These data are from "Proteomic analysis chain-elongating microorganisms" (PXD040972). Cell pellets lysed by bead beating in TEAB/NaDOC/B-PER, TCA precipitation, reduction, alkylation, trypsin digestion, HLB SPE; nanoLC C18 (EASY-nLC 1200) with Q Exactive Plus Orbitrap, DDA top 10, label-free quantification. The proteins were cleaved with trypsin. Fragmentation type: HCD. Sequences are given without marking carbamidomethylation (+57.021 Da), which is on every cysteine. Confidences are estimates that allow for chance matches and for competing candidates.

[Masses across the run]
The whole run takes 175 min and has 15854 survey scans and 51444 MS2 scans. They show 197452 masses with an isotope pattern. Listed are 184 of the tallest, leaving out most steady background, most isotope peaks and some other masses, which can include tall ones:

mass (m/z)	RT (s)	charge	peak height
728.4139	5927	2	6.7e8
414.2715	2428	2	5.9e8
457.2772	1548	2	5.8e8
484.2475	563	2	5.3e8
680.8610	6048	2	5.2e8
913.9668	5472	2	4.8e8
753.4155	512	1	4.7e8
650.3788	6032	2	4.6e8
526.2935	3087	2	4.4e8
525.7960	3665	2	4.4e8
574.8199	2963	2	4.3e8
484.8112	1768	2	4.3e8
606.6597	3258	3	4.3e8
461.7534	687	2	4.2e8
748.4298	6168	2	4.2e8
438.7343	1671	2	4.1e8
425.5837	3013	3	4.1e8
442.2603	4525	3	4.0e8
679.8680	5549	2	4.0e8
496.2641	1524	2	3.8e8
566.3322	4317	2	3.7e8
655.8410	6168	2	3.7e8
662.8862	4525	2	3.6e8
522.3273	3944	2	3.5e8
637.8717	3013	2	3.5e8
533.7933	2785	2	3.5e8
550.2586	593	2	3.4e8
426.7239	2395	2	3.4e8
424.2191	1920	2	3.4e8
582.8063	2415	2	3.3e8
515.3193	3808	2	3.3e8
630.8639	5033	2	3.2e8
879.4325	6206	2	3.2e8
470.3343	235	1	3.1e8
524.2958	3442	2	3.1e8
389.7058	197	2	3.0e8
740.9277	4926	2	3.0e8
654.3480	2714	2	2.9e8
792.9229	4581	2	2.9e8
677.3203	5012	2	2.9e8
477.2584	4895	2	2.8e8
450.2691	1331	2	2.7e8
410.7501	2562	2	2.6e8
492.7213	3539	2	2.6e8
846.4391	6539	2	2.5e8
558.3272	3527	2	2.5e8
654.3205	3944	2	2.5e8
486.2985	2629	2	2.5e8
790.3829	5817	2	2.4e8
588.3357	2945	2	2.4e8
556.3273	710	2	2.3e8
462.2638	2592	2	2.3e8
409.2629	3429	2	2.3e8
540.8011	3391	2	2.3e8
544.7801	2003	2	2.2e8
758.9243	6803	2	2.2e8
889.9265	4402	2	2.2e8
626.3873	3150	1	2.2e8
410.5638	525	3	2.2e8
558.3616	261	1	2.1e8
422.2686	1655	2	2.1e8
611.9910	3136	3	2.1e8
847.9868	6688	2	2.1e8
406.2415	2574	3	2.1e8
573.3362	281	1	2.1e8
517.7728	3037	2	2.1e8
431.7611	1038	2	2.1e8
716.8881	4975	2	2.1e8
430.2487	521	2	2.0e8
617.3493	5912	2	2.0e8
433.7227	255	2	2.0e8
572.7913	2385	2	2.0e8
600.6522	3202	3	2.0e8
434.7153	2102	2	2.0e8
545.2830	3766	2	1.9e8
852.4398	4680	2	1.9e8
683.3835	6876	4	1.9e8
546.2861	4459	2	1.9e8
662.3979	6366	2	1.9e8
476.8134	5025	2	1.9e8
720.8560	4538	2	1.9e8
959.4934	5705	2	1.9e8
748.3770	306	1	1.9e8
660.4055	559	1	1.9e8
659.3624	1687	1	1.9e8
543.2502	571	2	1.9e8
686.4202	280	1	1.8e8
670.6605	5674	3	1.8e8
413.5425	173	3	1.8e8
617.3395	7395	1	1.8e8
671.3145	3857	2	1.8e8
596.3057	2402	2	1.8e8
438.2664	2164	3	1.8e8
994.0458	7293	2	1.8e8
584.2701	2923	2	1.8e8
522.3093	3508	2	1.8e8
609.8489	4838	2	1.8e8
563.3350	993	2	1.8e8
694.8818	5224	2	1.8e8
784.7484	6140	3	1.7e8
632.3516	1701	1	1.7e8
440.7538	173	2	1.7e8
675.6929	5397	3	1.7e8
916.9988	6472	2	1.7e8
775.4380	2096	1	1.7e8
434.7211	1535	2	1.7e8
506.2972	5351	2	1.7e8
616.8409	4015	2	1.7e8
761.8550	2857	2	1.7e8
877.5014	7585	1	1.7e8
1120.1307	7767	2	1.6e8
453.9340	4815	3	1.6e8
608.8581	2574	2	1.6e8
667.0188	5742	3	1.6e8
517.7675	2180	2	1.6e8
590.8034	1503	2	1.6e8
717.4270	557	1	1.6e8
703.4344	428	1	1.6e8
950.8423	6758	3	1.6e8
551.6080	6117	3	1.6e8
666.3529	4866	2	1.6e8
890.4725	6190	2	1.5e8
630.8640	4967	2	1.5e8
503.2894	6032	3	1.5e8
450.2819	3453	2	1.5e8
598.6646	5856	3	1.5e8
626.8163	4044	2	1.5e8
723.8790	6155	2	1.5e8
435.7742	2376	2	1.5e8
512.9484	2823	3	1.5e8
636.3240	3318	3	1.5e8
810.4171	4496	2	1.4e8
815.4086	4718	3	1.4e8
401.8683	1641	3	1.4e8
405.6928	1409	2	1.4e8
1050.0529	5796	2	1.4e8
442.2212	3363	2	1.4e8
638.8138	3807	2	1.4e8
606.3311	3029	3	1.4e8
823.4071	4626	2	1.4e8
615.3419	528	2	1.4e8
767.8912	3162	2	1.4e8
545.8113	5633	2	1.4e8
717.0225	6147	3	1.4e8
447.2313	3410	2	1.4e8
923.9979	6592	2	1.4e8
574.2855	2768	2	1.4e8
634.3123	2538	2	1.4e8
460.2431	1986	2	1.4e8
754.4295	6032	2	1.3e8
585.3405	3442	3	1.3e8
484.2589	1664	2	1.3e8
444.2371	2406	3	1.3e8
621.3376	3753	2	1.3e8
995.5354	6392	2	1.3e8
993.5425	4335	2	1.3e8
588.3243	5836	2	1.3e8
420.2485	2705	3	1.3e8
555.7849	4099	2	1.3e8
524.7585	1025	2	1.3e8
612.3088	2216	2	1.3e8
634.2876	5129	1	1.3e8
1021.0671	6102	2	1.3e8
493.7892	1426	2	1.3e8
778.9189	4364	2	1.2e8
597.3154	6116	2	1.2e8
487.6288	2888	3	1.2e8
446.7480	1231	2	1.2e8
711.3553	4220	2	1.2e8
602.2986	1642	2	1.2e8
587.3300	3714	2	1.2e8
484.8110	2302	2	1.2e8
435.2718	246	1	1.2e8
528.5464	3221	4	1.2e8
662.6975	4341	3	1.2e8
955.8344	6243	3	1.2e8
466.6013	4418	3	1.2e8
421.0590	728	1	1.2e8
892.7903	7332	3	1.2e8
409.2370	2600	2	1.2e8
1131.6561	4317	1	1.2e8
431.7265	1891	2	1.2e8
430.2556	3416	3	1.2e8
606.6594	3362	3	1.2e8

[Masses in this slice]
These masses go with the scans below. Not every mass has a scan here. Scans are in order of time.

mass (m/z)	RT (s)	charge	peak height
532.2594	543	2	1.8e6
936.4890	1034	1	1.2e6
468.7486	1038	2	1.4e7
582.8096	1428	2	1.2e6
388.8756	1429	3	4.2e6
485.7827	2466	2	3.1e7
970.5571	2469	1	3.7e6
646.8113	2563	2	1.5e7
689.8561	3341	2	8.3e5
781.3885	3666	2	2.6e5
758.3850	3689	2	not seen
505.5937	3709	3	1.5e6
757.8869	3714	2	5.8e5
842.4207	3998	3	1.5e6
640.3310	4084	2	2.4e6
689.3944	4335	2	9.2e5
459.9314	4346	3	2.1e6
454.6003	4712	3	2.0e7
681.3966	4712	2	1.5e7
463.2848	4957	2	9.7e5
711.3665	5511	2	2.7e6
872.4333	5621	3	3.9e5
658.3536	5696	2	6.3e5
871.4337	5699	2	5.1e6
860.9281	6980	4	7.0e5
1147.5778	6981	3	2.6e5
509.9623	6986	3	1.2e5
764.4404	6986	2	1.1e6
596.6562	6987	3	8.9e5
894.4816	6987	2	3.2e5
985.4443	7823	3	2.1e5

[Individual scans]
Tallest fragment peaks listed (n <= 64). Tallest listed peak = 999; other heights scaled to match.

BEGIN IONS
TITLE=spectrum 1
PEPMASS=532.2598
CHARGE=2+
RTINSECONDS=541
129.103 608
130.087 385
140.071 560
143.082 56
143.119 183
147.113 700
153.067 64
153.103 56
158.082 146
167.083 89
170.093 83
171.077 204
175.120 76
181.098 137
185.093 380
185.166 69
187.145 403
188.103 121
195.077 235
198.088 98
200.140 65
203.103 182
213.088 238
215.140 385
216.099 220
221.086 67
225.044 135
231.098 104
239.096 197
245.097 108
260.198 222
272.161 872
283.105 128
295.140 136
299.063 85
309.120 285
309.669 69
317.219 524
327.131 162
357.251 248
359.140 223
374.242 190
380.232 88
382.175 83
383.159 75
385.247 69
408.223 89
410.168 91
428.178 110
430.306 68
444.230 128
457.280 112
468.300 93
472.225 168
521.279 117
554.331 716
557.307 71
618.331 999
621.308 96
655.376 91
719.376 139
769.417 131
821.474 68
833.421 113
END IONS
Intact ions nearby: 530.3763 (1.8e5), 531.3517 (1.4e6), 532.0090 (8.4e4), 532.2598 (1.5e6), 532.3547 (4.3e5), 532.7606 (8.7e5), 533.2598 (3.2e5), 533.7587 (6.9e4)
Best match: ETNTPM(ox)NIK 99%
Fragment ions: y1-H2O 129.103, y1-NH3 130.087, y1 147.113, a2 203.103, b2-H2O 213.088, b2 231.098, y2 260.198, y5++ 309.669, b3-H2O 327.131, internal PM(ox)N 359.140, y3 374.242, b4-H2O 428.178, y4-CH4SO 457.280, internal PM(ox)NI 472.225, y4 521.279, y5-CH4SO 554.331, y5 618.331, y6-CH4SO 655.376, y6 719.376, y7-CH4SO 769.417, y7 833.421

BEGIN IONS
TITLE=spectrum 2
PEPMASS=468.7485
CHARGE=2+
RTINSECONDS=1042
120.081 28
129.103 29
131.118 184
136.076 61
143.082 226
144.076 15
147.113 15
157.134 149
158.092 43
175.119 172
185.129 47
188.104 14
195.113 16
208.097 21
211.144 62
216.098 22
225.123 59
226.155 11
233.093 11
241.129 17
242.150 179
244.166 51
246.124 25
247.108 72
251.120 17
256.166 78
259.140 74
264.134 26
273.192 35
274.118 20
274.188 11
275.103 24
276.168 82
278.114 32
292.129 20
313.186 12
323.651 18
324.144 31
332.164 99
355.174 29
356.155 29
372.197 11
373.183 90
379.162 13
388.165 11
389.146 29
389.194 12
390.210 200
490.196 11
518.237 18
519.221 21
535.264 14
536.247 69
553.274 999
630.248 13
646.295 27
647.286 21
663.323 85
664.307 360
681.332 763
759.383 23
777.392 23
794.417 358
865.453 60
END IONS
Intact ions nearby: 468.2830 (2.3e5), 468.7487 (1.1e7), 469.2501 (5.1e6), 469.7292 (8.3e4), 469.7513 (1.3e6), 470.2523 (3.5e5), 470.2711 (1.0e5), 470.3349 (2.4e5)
Best match: AALQYNTR 99%
Fragment ions: imm(Y) 136.076, b2 143.082, internal AL-CO 157.134, y1-NH3 158.092, y1 175.119, internal AL 185.129, internal NT-CO 188.104, internal NT 216.098, internal LQ 242.150, b3 256.166, y2-NH3 259.140, internal QY-CO 264.134, y2 276.168, internal YN 278.114, internal QY 292.129, internal ALQ 313.186, y5-H2O++ 332.164, y3-H2O 372.197, y3-NH3 373.183, internal YNT 379.162, y6-NH3++ 389.194, y3 390.210, y4-H2O 535.264, y4-NH3 536.247, y4 553.274, y5-H2O 663.323, y5-NH3 664.307, y5 681.332, y6-NH3 777.392, y6 794.417, y7 865.453

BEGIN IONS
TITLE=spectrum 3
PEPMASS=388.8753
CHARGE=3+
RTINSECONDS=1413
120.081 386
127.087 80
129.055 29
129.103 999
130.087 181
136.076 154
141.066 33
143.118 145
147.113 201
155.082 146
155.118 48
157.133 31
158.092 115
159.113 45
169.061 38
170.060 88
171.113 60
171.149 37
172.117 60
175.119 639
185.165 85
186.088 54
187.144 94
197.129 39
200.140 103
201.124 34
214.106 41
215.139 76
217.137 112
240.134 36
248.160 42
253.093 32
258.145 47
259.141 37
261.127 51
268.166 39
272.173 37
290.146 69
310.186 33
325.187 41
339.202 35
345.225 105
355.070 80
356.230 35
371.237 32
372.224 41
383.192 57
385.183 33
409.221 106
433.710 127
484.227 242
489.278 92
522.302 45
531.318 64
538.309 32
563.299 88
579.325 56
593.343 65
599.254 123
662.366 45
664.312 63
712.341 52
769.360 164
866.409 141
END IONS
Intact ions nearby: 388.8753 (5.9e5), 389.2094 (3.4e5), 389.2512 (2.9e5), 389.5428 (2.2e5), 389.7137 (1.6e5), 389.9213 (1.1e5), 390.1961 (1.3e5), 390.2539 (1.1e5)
Best match: VAKPGLDGHDR 99%
Fragment ions: a2 143.118, y1-NH3 158.092, b2 171.113, y1 175.119, y3++ 214.106, internal PGL 268.166, y2 290.146, internal PGLD 383.192, y7++ 385.183, y8++ 433.710, y4 484.227, y5 599.254, y6 712.341, y7 769.360, y8 866.409

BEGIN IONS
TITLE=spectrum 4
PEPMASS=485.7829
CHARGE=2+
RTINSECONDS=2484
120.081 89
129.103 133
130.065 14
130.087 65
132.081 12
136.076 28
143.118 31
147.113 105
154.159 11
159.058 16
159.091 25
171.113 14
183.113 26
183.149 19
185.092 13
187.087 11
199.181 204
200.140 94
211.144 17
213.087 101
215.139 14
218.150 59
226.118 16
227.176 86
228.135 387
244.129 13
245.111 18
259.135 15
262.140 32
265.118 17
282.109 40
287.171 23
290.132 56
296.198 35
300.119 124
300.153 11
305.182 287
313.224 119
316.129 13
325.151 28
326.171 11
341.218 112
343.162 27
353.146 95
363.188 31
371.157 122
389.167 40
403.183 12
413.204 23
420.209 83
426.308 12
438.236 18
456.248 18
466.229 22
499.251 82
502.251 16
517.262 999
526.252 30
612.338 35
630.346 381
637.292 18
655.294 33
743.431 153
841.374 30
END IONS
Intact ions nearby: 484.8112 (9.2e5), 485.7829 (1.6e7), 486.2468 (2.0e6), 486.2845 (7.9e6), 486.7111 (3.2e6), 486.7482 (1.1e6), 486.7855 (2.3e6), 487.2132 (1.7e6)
Best match: GGIIIPDSAK 99%
Fragment ions: y1-H2O 129.103, y1-NH3 130.087, internal GI-CO 143.118, y1 147.113, internal GI 171.113, internal IP-CO 183.149, internal PD-CO 185.092, internal II-CO 199.181, a3 200.140, internal IP 211.144, internal PD 213.087, y2 218.150, internal II 227.176, b3 228.135, y5++ 259.135, internal PDS-H2O 282.109, y3-H2O 287.171, internal PDS 300.119, y3 305.182, a4 313.224, internal IPD 326.171, b4 341.218, internal PDSA 371.157, y4-NH3 403.183, internal IPDS 413.204, y4 420.209, y5-H2O 499.251, y5 517.262, y6-H2O 612.338, y6 630.346, y7 743.431

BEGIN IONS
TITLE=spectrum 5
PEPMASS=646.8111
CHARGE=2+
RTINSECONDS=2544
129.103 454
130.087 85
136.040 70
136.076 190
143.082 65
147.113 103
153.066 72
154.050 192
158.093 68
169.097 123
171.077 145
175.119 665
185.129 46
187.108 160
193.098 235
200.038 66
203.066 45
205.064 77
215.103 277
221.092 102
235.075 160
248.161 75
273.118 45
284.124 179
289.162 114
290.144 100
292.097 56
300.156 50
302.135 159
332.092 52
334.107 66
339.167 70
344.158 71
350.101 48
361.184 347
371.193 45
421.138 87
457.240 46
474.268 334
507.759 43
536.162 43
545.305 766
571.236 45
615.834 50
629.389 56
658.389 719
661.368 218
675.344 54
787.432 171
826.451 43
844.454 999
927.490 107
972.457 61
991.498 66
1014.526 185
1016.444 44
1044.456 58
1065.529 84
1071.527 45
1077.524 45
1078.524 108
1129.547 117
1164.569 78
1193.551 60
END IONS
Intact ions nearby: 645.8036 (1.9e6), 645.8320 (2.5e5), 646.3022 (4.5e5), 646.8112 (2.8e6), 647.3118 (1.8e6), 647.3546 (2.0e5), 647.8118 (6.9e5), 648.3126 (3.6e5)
Best match: VDSM(ox)GEIALADR 75%; something unlisted 25%
Fragment ions: y1-NH3 158.093, y1 175.119, internal IA 185.129, a2 187.108, internal DS 203.066, internal M(ox)G 205.064, b2 215.103, internal SM(ox) 235.075, y2-NH3 273.118, b3-H2O 284.124, y2 290.144, internal SM(ox)G 292.097, internal GEI 300.156, b3 302.135, internal DSM(ox)-H2O 332.092, internal M(ox)GE 334.107, y3-NH3 344.158, internal DSM(ox) 350.101, y3 361.184, internal GEIA 371.193, internal SM(ox)GE 421.138, y4-NH3 457.240, y4 474.268, y5 545.305, b6-CH4SO 571.236, y6 658.389, y7 787.432, y8-H2O 826.451, y8 844.454, y9-CH4SO 927.490, y9 991.498, y10-CH4SO 1014.526, y10 1078.524, y11-CH4SO 1129.547, y11 1193.551

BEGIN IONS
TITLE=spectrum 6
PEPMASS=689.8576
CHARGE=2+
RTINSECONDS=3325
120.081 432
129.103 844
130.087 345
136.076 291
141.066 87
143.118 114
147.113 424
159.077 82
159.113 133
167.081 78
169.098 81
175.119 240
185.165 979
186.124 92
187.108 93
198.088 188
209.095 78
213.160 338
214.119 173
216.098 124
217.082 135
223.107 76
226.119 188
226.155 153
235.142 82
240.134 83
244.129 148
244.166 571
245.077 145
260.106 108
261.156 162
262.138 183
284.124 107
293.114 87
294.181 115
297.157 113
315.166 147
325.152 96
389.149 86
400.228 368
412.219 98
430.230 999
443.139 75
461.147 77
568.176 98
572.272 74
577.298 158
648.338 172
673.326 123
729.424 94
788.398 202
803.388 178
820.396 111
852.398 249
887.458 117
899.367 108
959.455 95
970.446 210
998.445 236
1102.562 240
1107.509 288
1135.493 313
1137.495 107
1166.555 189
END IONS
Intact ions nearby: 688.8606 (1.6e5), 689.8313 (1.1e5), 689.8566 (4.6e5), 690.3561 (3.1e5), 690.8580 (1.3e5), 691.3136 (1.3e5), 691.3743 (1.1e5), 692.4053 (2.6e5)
Best match: LVGSAVGM(ox)AFPADK 99%
Fragment ions: imm(F) 120.081, y1-H2O 129.103, y1-NH3 130.087, y1 147.113, a2 185.165, internal GSA-H2O 198.088, b2 213.160, internal GSA 216.098, y2-H2O 244.129, y2 262.138, internal PAD 284.124, y3-H2O 315.166, y4-H2O 412.219, y4 430.230, y5 577.298, y6 648.338, y8-CH4SO 788.398, y8 852.398, y9-CH4SO 887.458, y12-CH4SO 1102.562, y12 1166.555

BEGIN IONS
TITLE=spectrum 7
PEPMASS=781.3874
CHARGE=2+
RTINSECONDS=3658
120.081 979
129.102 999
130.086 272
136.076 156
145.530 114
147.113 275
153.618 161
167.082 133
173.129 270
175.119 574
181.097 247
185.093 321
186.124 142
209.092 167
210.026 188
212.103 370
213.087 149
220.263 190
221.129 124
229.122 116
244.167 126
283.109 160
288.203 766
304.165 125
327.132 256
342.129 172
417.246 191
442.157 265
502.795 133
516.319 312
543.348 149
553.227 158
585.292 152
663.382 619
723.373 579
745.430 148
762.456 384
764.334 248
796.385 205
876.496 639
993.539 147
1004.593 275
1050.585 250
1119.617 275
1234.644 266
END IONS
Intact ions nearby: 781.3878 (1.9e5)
Best match: DPNDDKNVFVEIR picked at isotope +1 99%
Fragment ions: imm(F) 120.081, y1 175.119, a2 185.093, internal PN 212.103, b2 213.087, y2 288.203, b3 327.132, y3 417.246, b4 442.157, y8++ 502.795, y4 516.319, y5 663.382, y12++ 723.373, y6-NH3 745.430, y6 762.456, y7 876.496, y8 1004.593, y9 1119.617, y10 1234.644

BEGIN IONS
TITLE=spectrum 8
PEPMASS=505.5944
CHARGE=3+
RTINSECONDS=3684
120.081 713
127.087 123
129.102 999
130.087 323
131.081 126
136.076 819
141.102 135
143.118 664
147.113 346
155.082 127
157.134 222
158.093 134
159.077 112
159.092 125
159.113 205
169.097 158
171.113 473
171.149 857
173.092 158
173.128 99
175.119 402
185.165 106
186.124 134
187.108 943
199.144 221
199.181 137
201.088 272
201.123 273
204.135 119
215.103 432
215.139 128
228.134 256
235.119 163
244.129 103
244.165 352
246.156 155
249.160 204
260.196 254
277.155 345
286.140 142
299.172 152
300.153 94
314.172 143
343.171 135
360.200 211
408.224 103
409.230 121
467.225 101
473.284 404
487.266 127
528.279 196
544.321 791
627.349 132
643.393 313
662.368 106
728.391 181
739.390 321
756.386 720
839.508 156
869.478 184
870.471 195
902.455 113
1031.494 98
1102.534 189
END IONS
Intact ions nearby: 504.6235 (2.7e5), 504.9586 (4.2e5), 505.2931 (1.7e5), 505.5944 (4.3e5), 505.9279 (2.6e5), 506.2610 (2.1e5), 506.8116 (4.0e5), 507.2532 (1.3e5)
Best match: VVDVAEYPHPGFGK 99%
Fragment ions: imm(F) 120.081, y1-H2O 129.102, y1-NH3 130.087, imm(Y) 136.076, y1 147.113, a2 171.149, y2-H2O 186.124, y2-NH3 187.108, b2 199.144, y2 204.135, internal DVA 286.140, b3 314.172, y4 408.224, y7 739.390, y8 902.455, y9 1031.494, y10 1102.534
Likely also present: LREEVEIVAINAR (3+), giving y1 175.119, y2 246.156, y3 360.200, y4 473.284, b4 528.279, y5 544.321, b5 627.349, y6 643.393, b6 756.386, b7 869.478

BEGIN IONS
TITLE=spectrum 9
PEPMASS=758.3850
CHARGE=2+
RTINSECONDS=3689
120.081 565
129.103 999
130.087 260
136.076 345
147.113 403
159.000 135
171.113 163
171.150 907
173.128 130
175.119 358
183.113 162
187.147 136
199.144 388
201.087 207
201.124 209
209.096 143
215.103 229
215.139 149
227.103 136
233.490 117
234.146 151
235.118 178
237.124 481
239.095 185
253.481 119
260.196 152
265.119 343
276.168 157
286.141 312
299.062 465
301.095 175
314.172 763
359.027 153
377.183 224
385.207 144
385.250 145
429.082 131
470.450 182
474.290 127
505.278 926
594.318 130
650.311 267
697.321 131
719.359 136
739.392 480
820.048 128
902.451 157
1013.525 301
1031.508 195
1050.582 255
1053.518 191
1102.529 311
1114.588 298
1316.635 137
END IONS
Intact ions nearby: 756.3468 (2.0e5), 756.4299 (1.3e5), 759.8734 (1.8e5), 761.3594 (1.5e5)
Best match: VVDVAEYPHPGFGK picked at isotope +1 99%
Fragment ions: imm(F) 120.081, y1-H2O 129.103, y1-NH3 130.087, imm(Y) 136.076, y1 147.113, internal VA 171.113, a2 171.150, b2 199.144, internal AE 201.087, internal VD 215.103, internal PH 235.118, internal DVA 286.141, b3 314.172, internal VDVA 385.207, y5 505.278, y12-NH3++ 650.311, y7 739.392, y8 902.451, y9 1031.508, y10 1102.529, y12 1316.635

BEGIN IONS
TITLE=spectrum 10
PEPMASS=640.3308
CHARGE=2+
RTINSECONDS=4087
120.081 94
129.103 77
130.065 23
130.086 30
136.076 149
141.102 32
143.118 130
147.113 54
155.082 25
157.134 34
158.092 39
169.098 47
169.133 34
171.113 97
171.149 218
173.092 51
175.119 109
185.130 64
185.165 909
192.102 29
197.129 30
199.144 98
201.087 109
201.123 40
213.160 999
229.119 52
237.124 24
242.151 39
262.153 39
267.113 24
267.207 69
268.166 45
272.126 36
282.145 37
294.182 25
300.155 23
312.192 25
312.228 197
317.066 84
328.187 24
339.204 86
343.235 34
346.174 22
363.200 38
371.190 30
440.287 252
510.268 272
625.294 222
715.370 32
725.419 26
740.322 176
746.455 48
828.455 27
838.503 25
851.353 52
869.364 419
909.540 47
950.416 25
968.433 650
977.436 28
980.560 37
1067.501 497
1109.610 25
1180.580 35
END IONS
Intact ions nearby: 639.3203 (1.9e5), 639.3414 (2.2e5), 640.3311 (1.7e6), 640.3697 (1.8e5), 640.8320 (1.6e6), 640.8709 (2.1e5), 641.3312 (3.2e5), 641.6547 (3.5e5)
Best match: VLVVEDDFTSR 99%
Fragment ions: imm(F) 120.081, y1-NH3 158.092, internal VV-CO 171.149, y1 175.119, a2 185.165, internal VV 199.144, internal VE-CO 201.123, b2 213.160, internal VE 229.119, y2 262.153, b3 312.228, internal VVE 328.187, y3-NH3 346.174, y3 363.200, y4 510.268, y5 625.294, y6 740.322, y7-H2O 851.353, y7 869.364, y8-H2O 950.416, y8 968.433, y9 1067.501, y10 1180.580

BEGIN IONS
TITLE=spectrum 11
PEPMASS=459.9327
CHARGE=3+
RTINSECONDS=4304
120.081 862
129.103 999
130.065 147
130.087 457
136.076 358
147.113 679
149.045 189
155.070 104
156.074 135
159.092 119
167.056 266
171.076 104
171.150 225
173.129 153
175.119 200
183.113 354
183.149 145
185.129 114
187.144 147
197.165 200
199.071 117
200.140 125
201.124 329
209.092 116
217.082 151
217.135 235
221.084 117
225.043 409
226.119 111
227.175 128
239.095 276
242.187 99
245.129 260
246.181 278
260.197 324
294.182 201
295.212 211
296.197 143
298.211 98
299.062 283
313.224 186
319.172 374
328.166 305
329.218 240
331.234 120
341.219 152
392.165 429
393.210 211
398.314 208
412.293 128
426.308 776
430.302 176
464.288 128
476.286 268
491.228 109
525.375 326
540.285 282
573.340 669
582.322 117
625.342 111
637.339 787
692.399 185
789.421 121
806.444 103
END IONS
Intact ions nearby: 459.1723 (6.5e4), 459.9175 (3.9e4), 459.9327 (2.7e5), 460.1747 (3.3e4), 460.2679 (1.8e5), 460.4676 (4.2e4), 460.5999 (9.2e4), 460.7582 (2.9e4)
Best match: KALIVTDPFM(ox)VK 99%
Fragment ions: imm(F) 120.081, y1-H2O 129.103, y1-NH3 130.087, y1 147.113, b2-NH3 183.113, b2 200.140, y2 246.181, b3-H2O 295.212, b3-NH3 296.197, internal ALI 298.211, b3 313.224, y5++ 319.172, y3-CH4SO 329.218, internal PFM(ox) 392.165, a4 398.314, b4 426.308, y4-CH4SO 476.286, b5 525.375, y4 540.285, y5-CH4SO 573.340, y11++ 625.342, y5 637.339

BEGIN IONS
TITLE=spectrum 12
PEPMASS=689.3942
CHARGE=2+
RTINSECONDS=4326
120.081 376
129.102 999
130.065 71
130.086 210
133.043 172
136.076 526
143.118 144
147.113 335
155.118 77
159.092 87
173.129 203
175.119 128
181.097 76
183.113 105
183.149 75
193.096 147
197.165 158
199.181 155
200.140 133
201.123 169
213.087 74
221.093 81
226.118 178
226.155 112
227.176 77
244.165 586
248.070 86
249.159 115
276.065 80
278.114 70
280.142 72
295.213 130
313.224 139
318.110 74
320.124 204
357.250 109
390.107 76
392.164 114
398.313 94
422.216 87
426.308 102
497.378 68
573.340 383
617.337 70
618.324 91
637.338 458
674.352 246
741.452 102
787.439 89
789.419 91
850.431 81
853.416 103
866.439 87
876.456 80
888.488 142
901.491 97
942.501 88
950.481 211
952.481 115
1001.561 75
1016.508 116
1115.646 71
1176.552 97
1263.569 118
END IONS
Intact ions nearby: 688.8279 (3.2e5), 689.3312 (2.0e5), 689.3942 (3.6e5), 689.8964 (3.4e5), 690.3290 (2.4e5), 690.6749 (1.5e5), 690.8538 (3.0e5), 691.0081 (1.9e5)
The same neutral mass as scan 11, in a different charge state and at about the same time. Recurring here: that scan's b2, b3, b4, y1 and y5.
Best match: KALIVTDPFM(ox)VK 98%
Fragment ions: imm(F) 120.081, y1-H2O 129.102, y1-NH3 130.086, y1 147.113, b2-NH3 183.113, b2 200.140, b3-H2O 295.213, b3 313.224, internal PFM(ox) 392.164, a4 398.313, b4 426.308, y5-CH4SO 573.340, y5 637.338, b7 741.452, y7-CH4SO 789.419, y7 853.416, y8-CH4SO 888.488, y8 952.481, y9-CH4SO 1001.561
Likely also present: ISCDNLGMELPK (2+), giving b2 201.123, y2 244.165, y3 357.250, y5 617.337, y6 674.352, y7 787.439, y9 1016.508, y11 1263.569

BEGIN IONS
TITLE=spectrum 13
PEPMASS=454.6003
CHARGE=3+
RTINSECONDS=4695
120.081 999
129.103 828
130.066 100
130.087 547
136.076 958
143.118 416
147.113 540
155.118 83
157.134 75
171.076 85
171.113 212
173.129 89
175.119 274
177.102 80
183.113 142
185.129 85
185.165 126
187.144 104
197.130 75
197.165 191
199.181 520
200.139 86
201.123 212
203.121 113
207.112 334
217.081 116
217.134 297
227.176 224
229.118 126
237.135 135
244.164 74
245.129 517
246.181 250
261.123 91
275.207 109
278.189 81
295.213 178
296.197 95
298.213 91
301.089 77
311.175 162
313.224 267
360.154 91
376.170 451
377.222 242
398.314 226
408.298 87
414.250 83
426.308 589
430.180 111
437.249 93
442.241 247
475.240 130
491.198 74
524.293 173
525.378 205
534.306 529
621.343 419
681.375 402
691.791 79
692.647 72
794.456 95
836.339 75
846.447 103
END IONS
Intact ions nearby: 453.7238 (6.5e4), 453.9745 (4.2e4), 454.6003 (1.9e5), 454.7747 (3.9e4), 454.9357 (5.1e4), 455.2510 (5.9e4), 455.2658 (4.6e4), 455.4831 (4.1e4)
Against scan 12, this peptide measures about 15.99 Da lighter. Recurring here: scan 12's b2, b3, b4 and y1. Moved by the same mass: that scan's y5 to 621.343.
Best match: KALIVTDPFMVK 99%
Fragment ions: imm(F) 120.081, y1-H2O 129.103, y1-NH3 130.087, y1 147.113, b2-NH3 183.113, b2 200.139, y2 246.181, b3-H2O 295.213, b3-NH3 296.197, internal ALI 298.213, y5++ 311.175, b3 313.224, internal DPF 360.154, internal PFM 376.170, y3 377.222, a4 398.314, b4-H2O 408.298, b4 426.308, internal PFMV 475.240, internal DPFM 491.198, y4 524.293, b5 525.378, y5 621.343

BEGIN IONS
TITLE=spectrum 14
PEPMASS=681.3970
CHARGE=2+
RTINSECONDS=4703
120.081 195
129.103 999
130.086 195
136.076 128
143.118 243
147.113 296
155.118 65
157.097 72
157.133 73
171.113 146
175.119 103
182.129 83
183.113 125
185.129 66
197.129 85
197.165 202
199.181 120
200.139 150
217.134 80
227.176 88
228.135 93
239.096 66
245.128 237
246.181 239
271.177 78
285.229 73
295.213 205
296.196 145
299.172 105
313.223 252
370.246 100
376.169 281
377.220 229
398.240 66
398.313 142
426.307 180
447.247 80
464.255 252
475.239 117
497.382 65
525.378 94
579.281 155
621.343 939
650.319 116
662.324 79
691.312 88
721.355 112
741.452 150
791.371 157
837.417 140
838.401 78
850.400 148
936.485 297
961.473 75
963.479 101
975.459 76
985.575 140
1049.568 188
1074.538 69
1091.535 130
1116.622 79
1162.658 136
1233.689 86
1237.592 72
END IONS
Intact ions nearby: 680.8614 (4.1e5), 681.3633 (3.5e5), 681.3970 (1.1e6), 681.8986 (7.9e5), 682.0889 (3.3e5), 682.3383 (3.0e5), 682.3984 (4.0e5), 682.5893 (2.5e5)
The same neutral mass as scan 13, at another charge and at about the same time. Recurring here: scan 13's b2, b3, b4, b5, y1, y2, y3 and y5.
Best match: KALIVTDPFMVK 99%
Fragment ions: imm(F) 120.081, y1-H2O 129.103, y1-NH3 130.086, y1 147.113, internal AL-CO 157.133, b2-H2O 182.129, b2-NH3 183.113, internal AL 185.129, internal LI-CO 199.181, b2 200.139, internal PF-CO 217.134, internal LI 227.176, internal PF 245.128, y2 246.181, a3 285.229, b3-H2O 295.213, b3-NH3 296.196, b3 313.223, internal PFM 376.169, y3 377.220, a4 398.313, b4 426.307, internal PFMV 475.239, a5 497.382, b5 525.378, y5 621.343, b7 741.452, y7 837.417, y8 936.485, b9 985.575, y9 1049.568, b10 1116.622, y10 1162.658, y11 1233.689

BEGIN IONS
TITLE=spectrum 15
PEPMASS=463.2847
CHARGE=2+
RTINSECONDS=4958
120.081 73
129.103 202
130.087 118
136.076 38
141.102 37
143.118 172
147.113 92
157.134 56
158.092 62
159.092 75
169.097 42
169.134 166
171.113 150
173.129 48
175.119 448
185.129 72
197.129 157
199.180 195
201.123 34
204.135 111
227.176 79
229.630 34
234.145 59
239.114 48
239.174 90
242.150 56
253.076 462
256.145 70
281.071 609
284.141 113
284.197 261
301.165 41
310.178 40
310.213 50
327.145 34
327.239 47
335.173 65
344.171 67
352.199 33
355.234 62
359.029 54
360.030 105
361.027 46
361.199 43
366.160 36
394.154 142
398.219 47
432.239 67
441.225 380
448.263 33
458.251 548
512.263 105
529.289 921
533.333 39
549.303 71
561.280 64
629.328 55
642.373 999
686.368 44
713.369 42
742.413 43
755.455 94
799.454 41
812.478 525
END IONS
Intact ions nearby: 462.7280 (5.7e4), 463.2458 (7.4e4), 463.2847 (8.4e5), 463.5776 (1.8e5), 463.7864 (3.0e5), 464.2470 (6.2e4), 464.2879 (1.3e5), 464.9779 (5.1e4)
Best match: LGIIAPWR 99%
Fragment ions: internal AP-CO 141.102, a2 143.118, internal IA-CO 157.134, y1-NH3 158.092, imm(W) 159.092, internal AP 169.097, b2 171.113, y1 175.119, internal IA 185.129, internal II-CO 199.180, internal II 227.176, internal PW-CO 256.145, internal PW 284.141, b3 284.197, y2-NH3 344.171, internal GIIA 355.234, y2 361.199, y3-NH3 441.225, y3 458.251, y4-NH3 512.263, y4 529.289, y5 642.373, y6 755.455, y7 812.478

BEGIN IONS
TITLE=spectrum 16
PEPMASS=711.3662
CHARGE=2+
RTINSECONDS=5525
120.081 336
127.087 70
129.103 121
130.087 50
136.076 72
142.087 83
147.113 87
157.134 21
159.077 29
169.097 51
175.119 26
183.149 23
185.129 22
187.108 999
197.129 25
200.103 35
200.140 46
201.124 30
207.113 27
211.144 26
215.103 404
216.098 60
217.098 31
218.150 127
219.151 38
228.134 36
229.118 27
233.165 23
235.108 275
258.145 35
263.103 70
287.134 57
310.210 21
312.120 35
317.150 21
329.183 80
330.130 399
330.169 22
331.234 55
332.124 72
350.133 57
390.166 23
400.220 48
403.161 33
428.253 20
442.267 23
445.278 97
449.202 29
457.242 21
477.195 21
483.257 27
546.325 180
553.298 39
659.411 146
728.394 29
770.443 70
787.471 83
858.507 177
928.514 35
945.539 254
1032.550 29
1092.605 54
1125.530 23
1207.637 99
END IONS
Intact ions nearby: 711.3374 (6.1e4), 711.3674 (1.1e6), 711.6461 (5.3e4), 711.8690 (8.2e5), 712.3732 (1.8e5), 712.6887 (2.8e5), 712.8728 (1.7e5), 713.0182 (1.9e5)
Best match: DVDFSAQLTNIAK 99%
Fragment ions: imm(F) 120.081, y1-H2O 129.103, y1-NH3 130.087, y1 147.113, internal IA-CO 157.134, internal SA 159.077, internal IA 185.129, a2 187.108, internal AQ 200.103, y2-H2O 200.140, y2-NH3 201.124, internal FS-CO 207.113, b2 215.103, internal TN 216.098, internal FS-H2O 217.098, y2 218.150, internal NI 228.134, internal FS 235.108, internal DF 263.103, internal SAQ 287.134, b3-H2O 312.120, internal LTN 329.183, b3 330.130, y3 331.234, internal DFS-H2O 332.124, internal DFS 350.133, internal SAQL 400.220, y4-NH3 428.253, internal LTNI 442.267, y4 445.278, a4 449.202, internal QLTN 457.242, b4 477.195, y5 546.325, y6 659.411, y7-NH3 770.443, y7 787.471, y8 858.507, y9-NH3 928.514, y9 945.539, y10 1092.605, y11 1207.637

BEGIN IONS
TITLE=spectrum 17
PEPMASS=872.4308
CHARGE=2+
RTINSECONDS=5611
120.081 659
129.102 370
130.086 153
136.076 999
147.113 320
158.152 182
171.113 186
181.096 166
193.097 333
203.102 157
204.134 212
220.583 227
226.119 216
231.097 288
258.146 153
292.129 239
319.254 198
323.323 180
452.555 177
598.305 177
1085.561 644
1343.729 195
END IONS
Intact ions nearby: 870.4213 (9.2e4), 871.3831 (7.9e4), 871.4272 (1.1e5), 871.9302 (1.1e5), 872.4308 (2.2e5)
Best match: no reliable match

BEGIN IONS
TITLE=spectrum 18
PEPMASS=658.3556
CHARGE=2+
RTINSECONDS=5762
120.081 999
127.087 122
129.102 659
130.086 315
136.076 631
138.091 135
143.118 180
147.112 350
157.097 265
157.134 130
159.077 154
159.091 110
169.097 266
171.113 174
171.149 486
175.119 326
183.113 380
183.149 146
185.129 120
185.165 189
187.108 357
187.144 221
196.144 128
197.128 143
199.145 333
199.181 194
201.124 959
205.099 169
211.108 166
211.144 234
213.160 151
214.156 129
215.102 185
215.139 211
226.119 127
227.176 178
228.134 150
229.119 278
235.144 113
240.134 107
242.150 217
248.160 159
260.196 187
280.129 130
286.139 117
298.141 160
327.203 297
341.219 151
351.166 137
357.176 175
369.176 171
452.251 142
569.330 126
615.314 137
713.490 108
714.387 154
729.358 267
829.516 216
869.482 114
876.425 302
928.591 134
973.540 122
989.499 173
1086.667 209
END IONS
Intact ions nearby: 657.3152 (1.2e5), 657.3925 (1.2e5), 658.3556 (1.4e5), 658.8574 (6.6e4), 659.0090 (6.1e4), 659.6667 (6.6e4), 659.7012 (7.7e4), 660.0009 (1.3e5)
Best match: VVQIFGGYGFTK 99%
Fragment ions: imm(F) 120.081, y1-H2O 129.102, y1-NH3 130.086, imm(Y) 136.076, y1 147.112, a2 171.149, b2 199.145, y2 248.160, b3 327.203, internal VQI 341.219, y4 452.251, y5 615.314, y7 729.358, y8 876.425, y9 989.499

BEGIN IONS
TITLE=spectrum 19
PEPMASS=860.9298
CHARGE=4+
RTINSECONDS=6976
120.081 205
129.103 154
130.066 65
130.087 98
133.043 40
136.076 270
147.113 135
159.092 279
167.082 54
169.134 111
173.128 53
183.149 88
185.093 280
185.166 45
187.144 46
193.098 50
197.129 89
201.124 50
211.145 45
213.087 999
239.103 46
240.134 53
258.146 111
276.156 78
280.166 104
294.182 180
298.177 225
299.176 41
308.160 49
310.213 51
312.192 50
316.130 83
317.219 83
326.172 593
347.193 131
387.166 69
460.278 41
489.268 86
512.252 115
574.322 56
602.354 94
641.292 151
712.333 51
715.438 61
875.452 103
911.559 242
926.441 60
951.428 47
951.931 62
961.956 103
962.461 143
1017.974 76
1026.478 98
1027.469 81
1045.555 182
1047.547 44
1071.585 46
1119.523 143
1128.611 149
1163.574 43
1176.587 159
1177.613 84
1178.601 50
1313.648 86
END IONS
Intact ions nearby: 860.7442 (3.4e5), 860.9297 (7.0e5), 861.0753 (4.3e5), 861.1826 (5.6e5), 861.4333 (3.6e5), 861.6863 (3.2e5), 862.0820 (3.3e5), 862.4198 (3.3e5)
Best match: KNALEHLECAWEN(deam)GFTPLTVGCPVIIGDGLK picked at isotope +1 80%; KN(deam)ALEHLECAWENGFTPLTVGCPVIIGDGLK picked at isotope +1 5%
Fragment ions (top candidate): imm(F) 120.081, y1-H2O 129.103, y1-NH3 130.087, imm(C(cam)) 133.043, y1 147.113, imm(W) 159.092, internal TVG-H2O 240.134, internal TVG 258.146, internal TPL-H2O 294.182, internal PVI 310.213, internal TPL 312.192, y3 317.219, b6++ 347.193, internal AWE 387.166, y5 489.268, y6 602.354, y7 715.438, y9 911.559, b16++ 951.428, b16++ isotope 951.931, y10 1071.585, y11 1128.611

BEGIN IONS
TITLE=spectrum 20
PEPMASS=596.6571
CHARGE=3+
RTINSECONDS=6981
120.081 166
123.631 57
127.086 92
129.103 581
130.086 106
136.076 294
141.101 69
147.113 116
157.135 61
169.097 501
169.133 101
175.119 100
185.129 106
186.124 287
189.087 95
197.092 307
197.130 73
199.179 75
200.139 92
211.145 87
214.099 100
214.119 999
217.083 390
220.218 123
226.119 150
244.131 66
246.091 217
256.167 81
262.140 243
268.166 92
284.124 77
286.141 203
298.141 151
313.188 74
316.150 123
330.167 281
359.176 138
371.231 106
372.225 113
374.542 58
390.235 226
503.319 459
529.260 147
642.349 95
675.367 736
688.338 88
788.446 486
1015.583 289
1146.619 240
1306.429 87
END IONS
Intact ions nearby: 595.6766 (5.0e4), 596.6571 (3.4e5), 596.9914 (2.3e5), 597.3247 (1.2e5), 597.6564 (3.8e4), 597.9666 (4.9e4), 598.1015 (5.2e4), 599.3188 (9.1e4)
Best match: VNVSEIMNIIGDIKDK 99%
Fragment ions: y1-H2O 129.103, y1-NH3 130.086, y1 147.113, a2 186.124, internal SE-CO 189.087, b2-NH3 197.092, b2 214.119, internal SE 217.083, y2-H2O 244.131, internal MN 246.091, y2 262.140, internal IGD 286.141, internal VSE-H2O 298.141, b3 313.188, internal VSE 316.150, internal SEI 330.167, internal IMN 359.176, y3-H2O 372.225, y3 390.235, y4 503.319, b5 529.260, b6 642.349, y6 675.367, y7 788.446, y9 1015.583, y10 1146.619

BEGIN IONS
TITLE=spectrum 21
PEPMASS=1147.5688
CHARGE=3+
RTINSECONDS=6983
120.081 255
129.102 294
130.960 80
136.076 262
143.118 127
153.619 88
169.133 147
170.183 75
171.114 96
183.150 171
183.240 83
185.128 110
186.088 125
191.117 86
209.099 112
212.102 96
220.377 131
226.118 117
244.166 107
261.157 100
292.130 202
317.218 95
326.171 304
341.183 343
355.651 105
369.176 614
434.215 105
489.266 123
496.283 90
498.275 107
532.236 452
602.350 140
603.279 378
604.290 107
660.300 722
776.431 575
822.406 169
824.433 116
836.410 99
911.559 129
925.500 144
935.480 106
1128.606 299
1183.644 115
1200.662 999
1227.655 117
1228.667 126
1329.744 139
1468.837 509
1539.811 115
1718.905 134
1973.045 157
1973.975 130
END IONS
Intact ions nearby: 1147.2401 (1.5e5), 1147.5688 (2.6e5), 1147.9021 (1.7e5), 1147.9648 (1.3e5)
Best match: KNALEHLECAWEN(deam)GFTPLTVGCPVIIGDGLK picked at isotope +1 55%; something unlisted 45%
Fragment ions: imm(F) 120.081, y1-H2O 129.102, b2-NH3 226.118, y3 317.218, y5 489.266, y6 602.350, y9 911.559, y11 1128.606

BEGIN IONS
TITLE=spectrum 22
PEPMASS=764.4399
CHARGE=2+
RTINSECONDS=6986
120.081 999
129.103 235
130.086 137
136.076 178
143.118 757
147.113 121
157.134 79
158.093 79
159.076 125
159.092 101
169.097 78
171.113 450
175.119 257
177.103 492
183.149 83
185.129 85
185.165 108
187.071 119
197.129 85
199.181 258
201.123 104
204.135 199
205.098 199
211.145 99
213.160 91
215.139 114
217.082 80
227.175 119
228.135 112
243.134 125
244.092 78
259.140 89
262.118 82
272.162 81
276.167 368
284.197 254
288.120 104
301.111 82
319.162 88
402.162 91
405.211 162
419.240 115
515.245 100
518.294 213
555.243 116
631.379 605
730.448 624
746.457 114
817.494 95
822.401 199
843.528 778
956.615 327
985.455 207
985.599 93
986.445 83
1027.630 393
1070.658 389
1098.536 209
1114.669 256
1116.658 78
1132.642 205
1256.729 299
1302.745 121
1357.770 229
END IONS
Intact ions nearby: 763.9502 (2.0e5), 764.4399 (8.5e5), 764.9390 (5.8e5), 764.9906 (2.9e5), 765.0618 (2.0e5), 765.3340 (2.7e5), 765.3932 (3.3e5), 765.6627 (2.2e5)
Best match: GITGENLLVLLETR 99%
Fragment ions: a2 143.118, y1-NH3 158.093, internal TG 159.076, b2 171.113, y1 175.119, internal LV-CO 185.165, internal GE 187.071, internal IT-H2O 197.129, internal LL-CO 199.181, internal LV 213.160, internal IT 215.139, internal LL 227.175, internal NL 228.135, internal LE 243.134, internal EN 244.092, y2-NH3 259.140, b3 272.162, y2 276.167, internal TGE 288.120, internal TGEN 402.162, y3 405.211, y4 518.294, b6-NH3 555.243, y5 631.379, y6 730.448, y7 843.528, y8 956.615, y9 1070.658, y11 1256.729, y12 1357.770

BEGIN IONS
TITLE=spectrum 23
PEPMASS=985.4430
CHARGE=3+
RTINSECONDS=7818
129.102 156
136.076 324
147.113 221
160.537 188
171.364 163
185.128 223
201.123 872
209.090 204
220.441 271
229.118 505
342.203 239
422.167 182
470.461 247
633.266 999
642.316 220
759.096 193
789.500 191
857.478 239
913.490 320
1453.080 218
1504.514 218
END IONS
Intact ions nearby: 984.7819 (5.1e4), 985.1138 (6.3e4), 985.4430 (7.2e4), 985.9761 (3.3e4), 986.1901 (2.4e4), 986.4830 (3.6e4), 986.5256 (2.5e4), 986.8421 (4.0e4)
Best match: DLIADSTEAMAMAHAFDALVM(ox)VPNCDK picked at isotope +2 25%; DLIADSTEAMAM(ox)AHAFDALVMVPNCDK picked at isotope +2 15%; DLIADSTEAM(ox)AMAHAFDALVMVPNCDK picked at isotope +2 15%; something unlisted 45%
The fragments leave the site open.
Fragment ions (top candidate): y1-H2O 129.102, y1 147.113, internal IA 185.128, a2 201.123, b2 229.118, b3 342.203, y3 422.167, y5 633.266

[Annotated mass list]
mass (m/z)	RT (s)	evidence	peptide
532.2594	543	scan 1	ETNTPM(ox)NIK
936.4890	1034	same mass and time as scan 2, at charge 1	AALQYNTR
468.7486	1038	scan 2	AALQYNTR
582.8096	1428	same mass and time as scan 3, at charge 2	VAKPGLDGHDR
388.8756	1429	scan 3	VAKPGLDGHDR
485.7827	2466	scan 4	GGIIIPDSAK
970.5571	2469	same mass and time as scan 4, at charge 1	GGIIIPDSAK
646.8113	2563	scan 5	VDSM(ox)GEIALADR (uncertain)
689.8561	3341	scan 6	LVGSAVGM(ox)AFPADK
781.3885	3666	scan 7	DPNDDKNVFVEIR picked at isotope +1
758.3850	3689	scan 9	VVDVAEYPHPGFGK picked at isotope +1
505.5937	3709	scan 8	VVDVAEYPHPGFGK
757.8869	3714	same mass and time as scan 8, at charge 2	VVDVAEYPHPGFGK
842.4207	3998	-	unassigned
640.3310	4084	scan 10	VLVVEDDFTSR
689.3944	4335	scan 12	KALIVTDPFM(ox)VK
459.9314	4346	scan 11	KALIVTDPFM(ox)VK
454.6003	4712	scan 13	KALIVTDPFMVK
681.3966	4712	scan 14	KALIVTDPFMVK
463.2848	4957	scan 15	LGIIAPWR
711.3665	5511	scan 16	DVDFSAQLTNIAK
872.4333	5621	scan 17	unassigned
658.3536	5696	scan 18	VVQIFGGYGFTK
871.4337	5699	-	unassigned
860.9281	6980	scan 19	KNALEHLECAWEN(deam)GFTPLTVGCPVIIGDGLK picked at isotope +1 (uncertain)
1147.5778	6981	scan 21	KNALEHLECAWEN(deam)GFTPLTVGCPVIIGDGLK picked at isotope +1 (uncertain)
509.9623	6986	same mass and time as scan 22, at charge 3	GITGENLLVLLETR
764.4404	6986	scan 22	GITGENLLVLLETR
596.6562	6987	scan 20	VNVSEIMNIIGDIKDK
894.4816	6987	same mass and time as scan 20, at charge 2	VNVSEIMNIIGDIKDK
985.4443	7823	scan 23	DLIADSTEAMAMAHAFDALVM(ox)VPNCDK picked at isotope +2 (only a guess)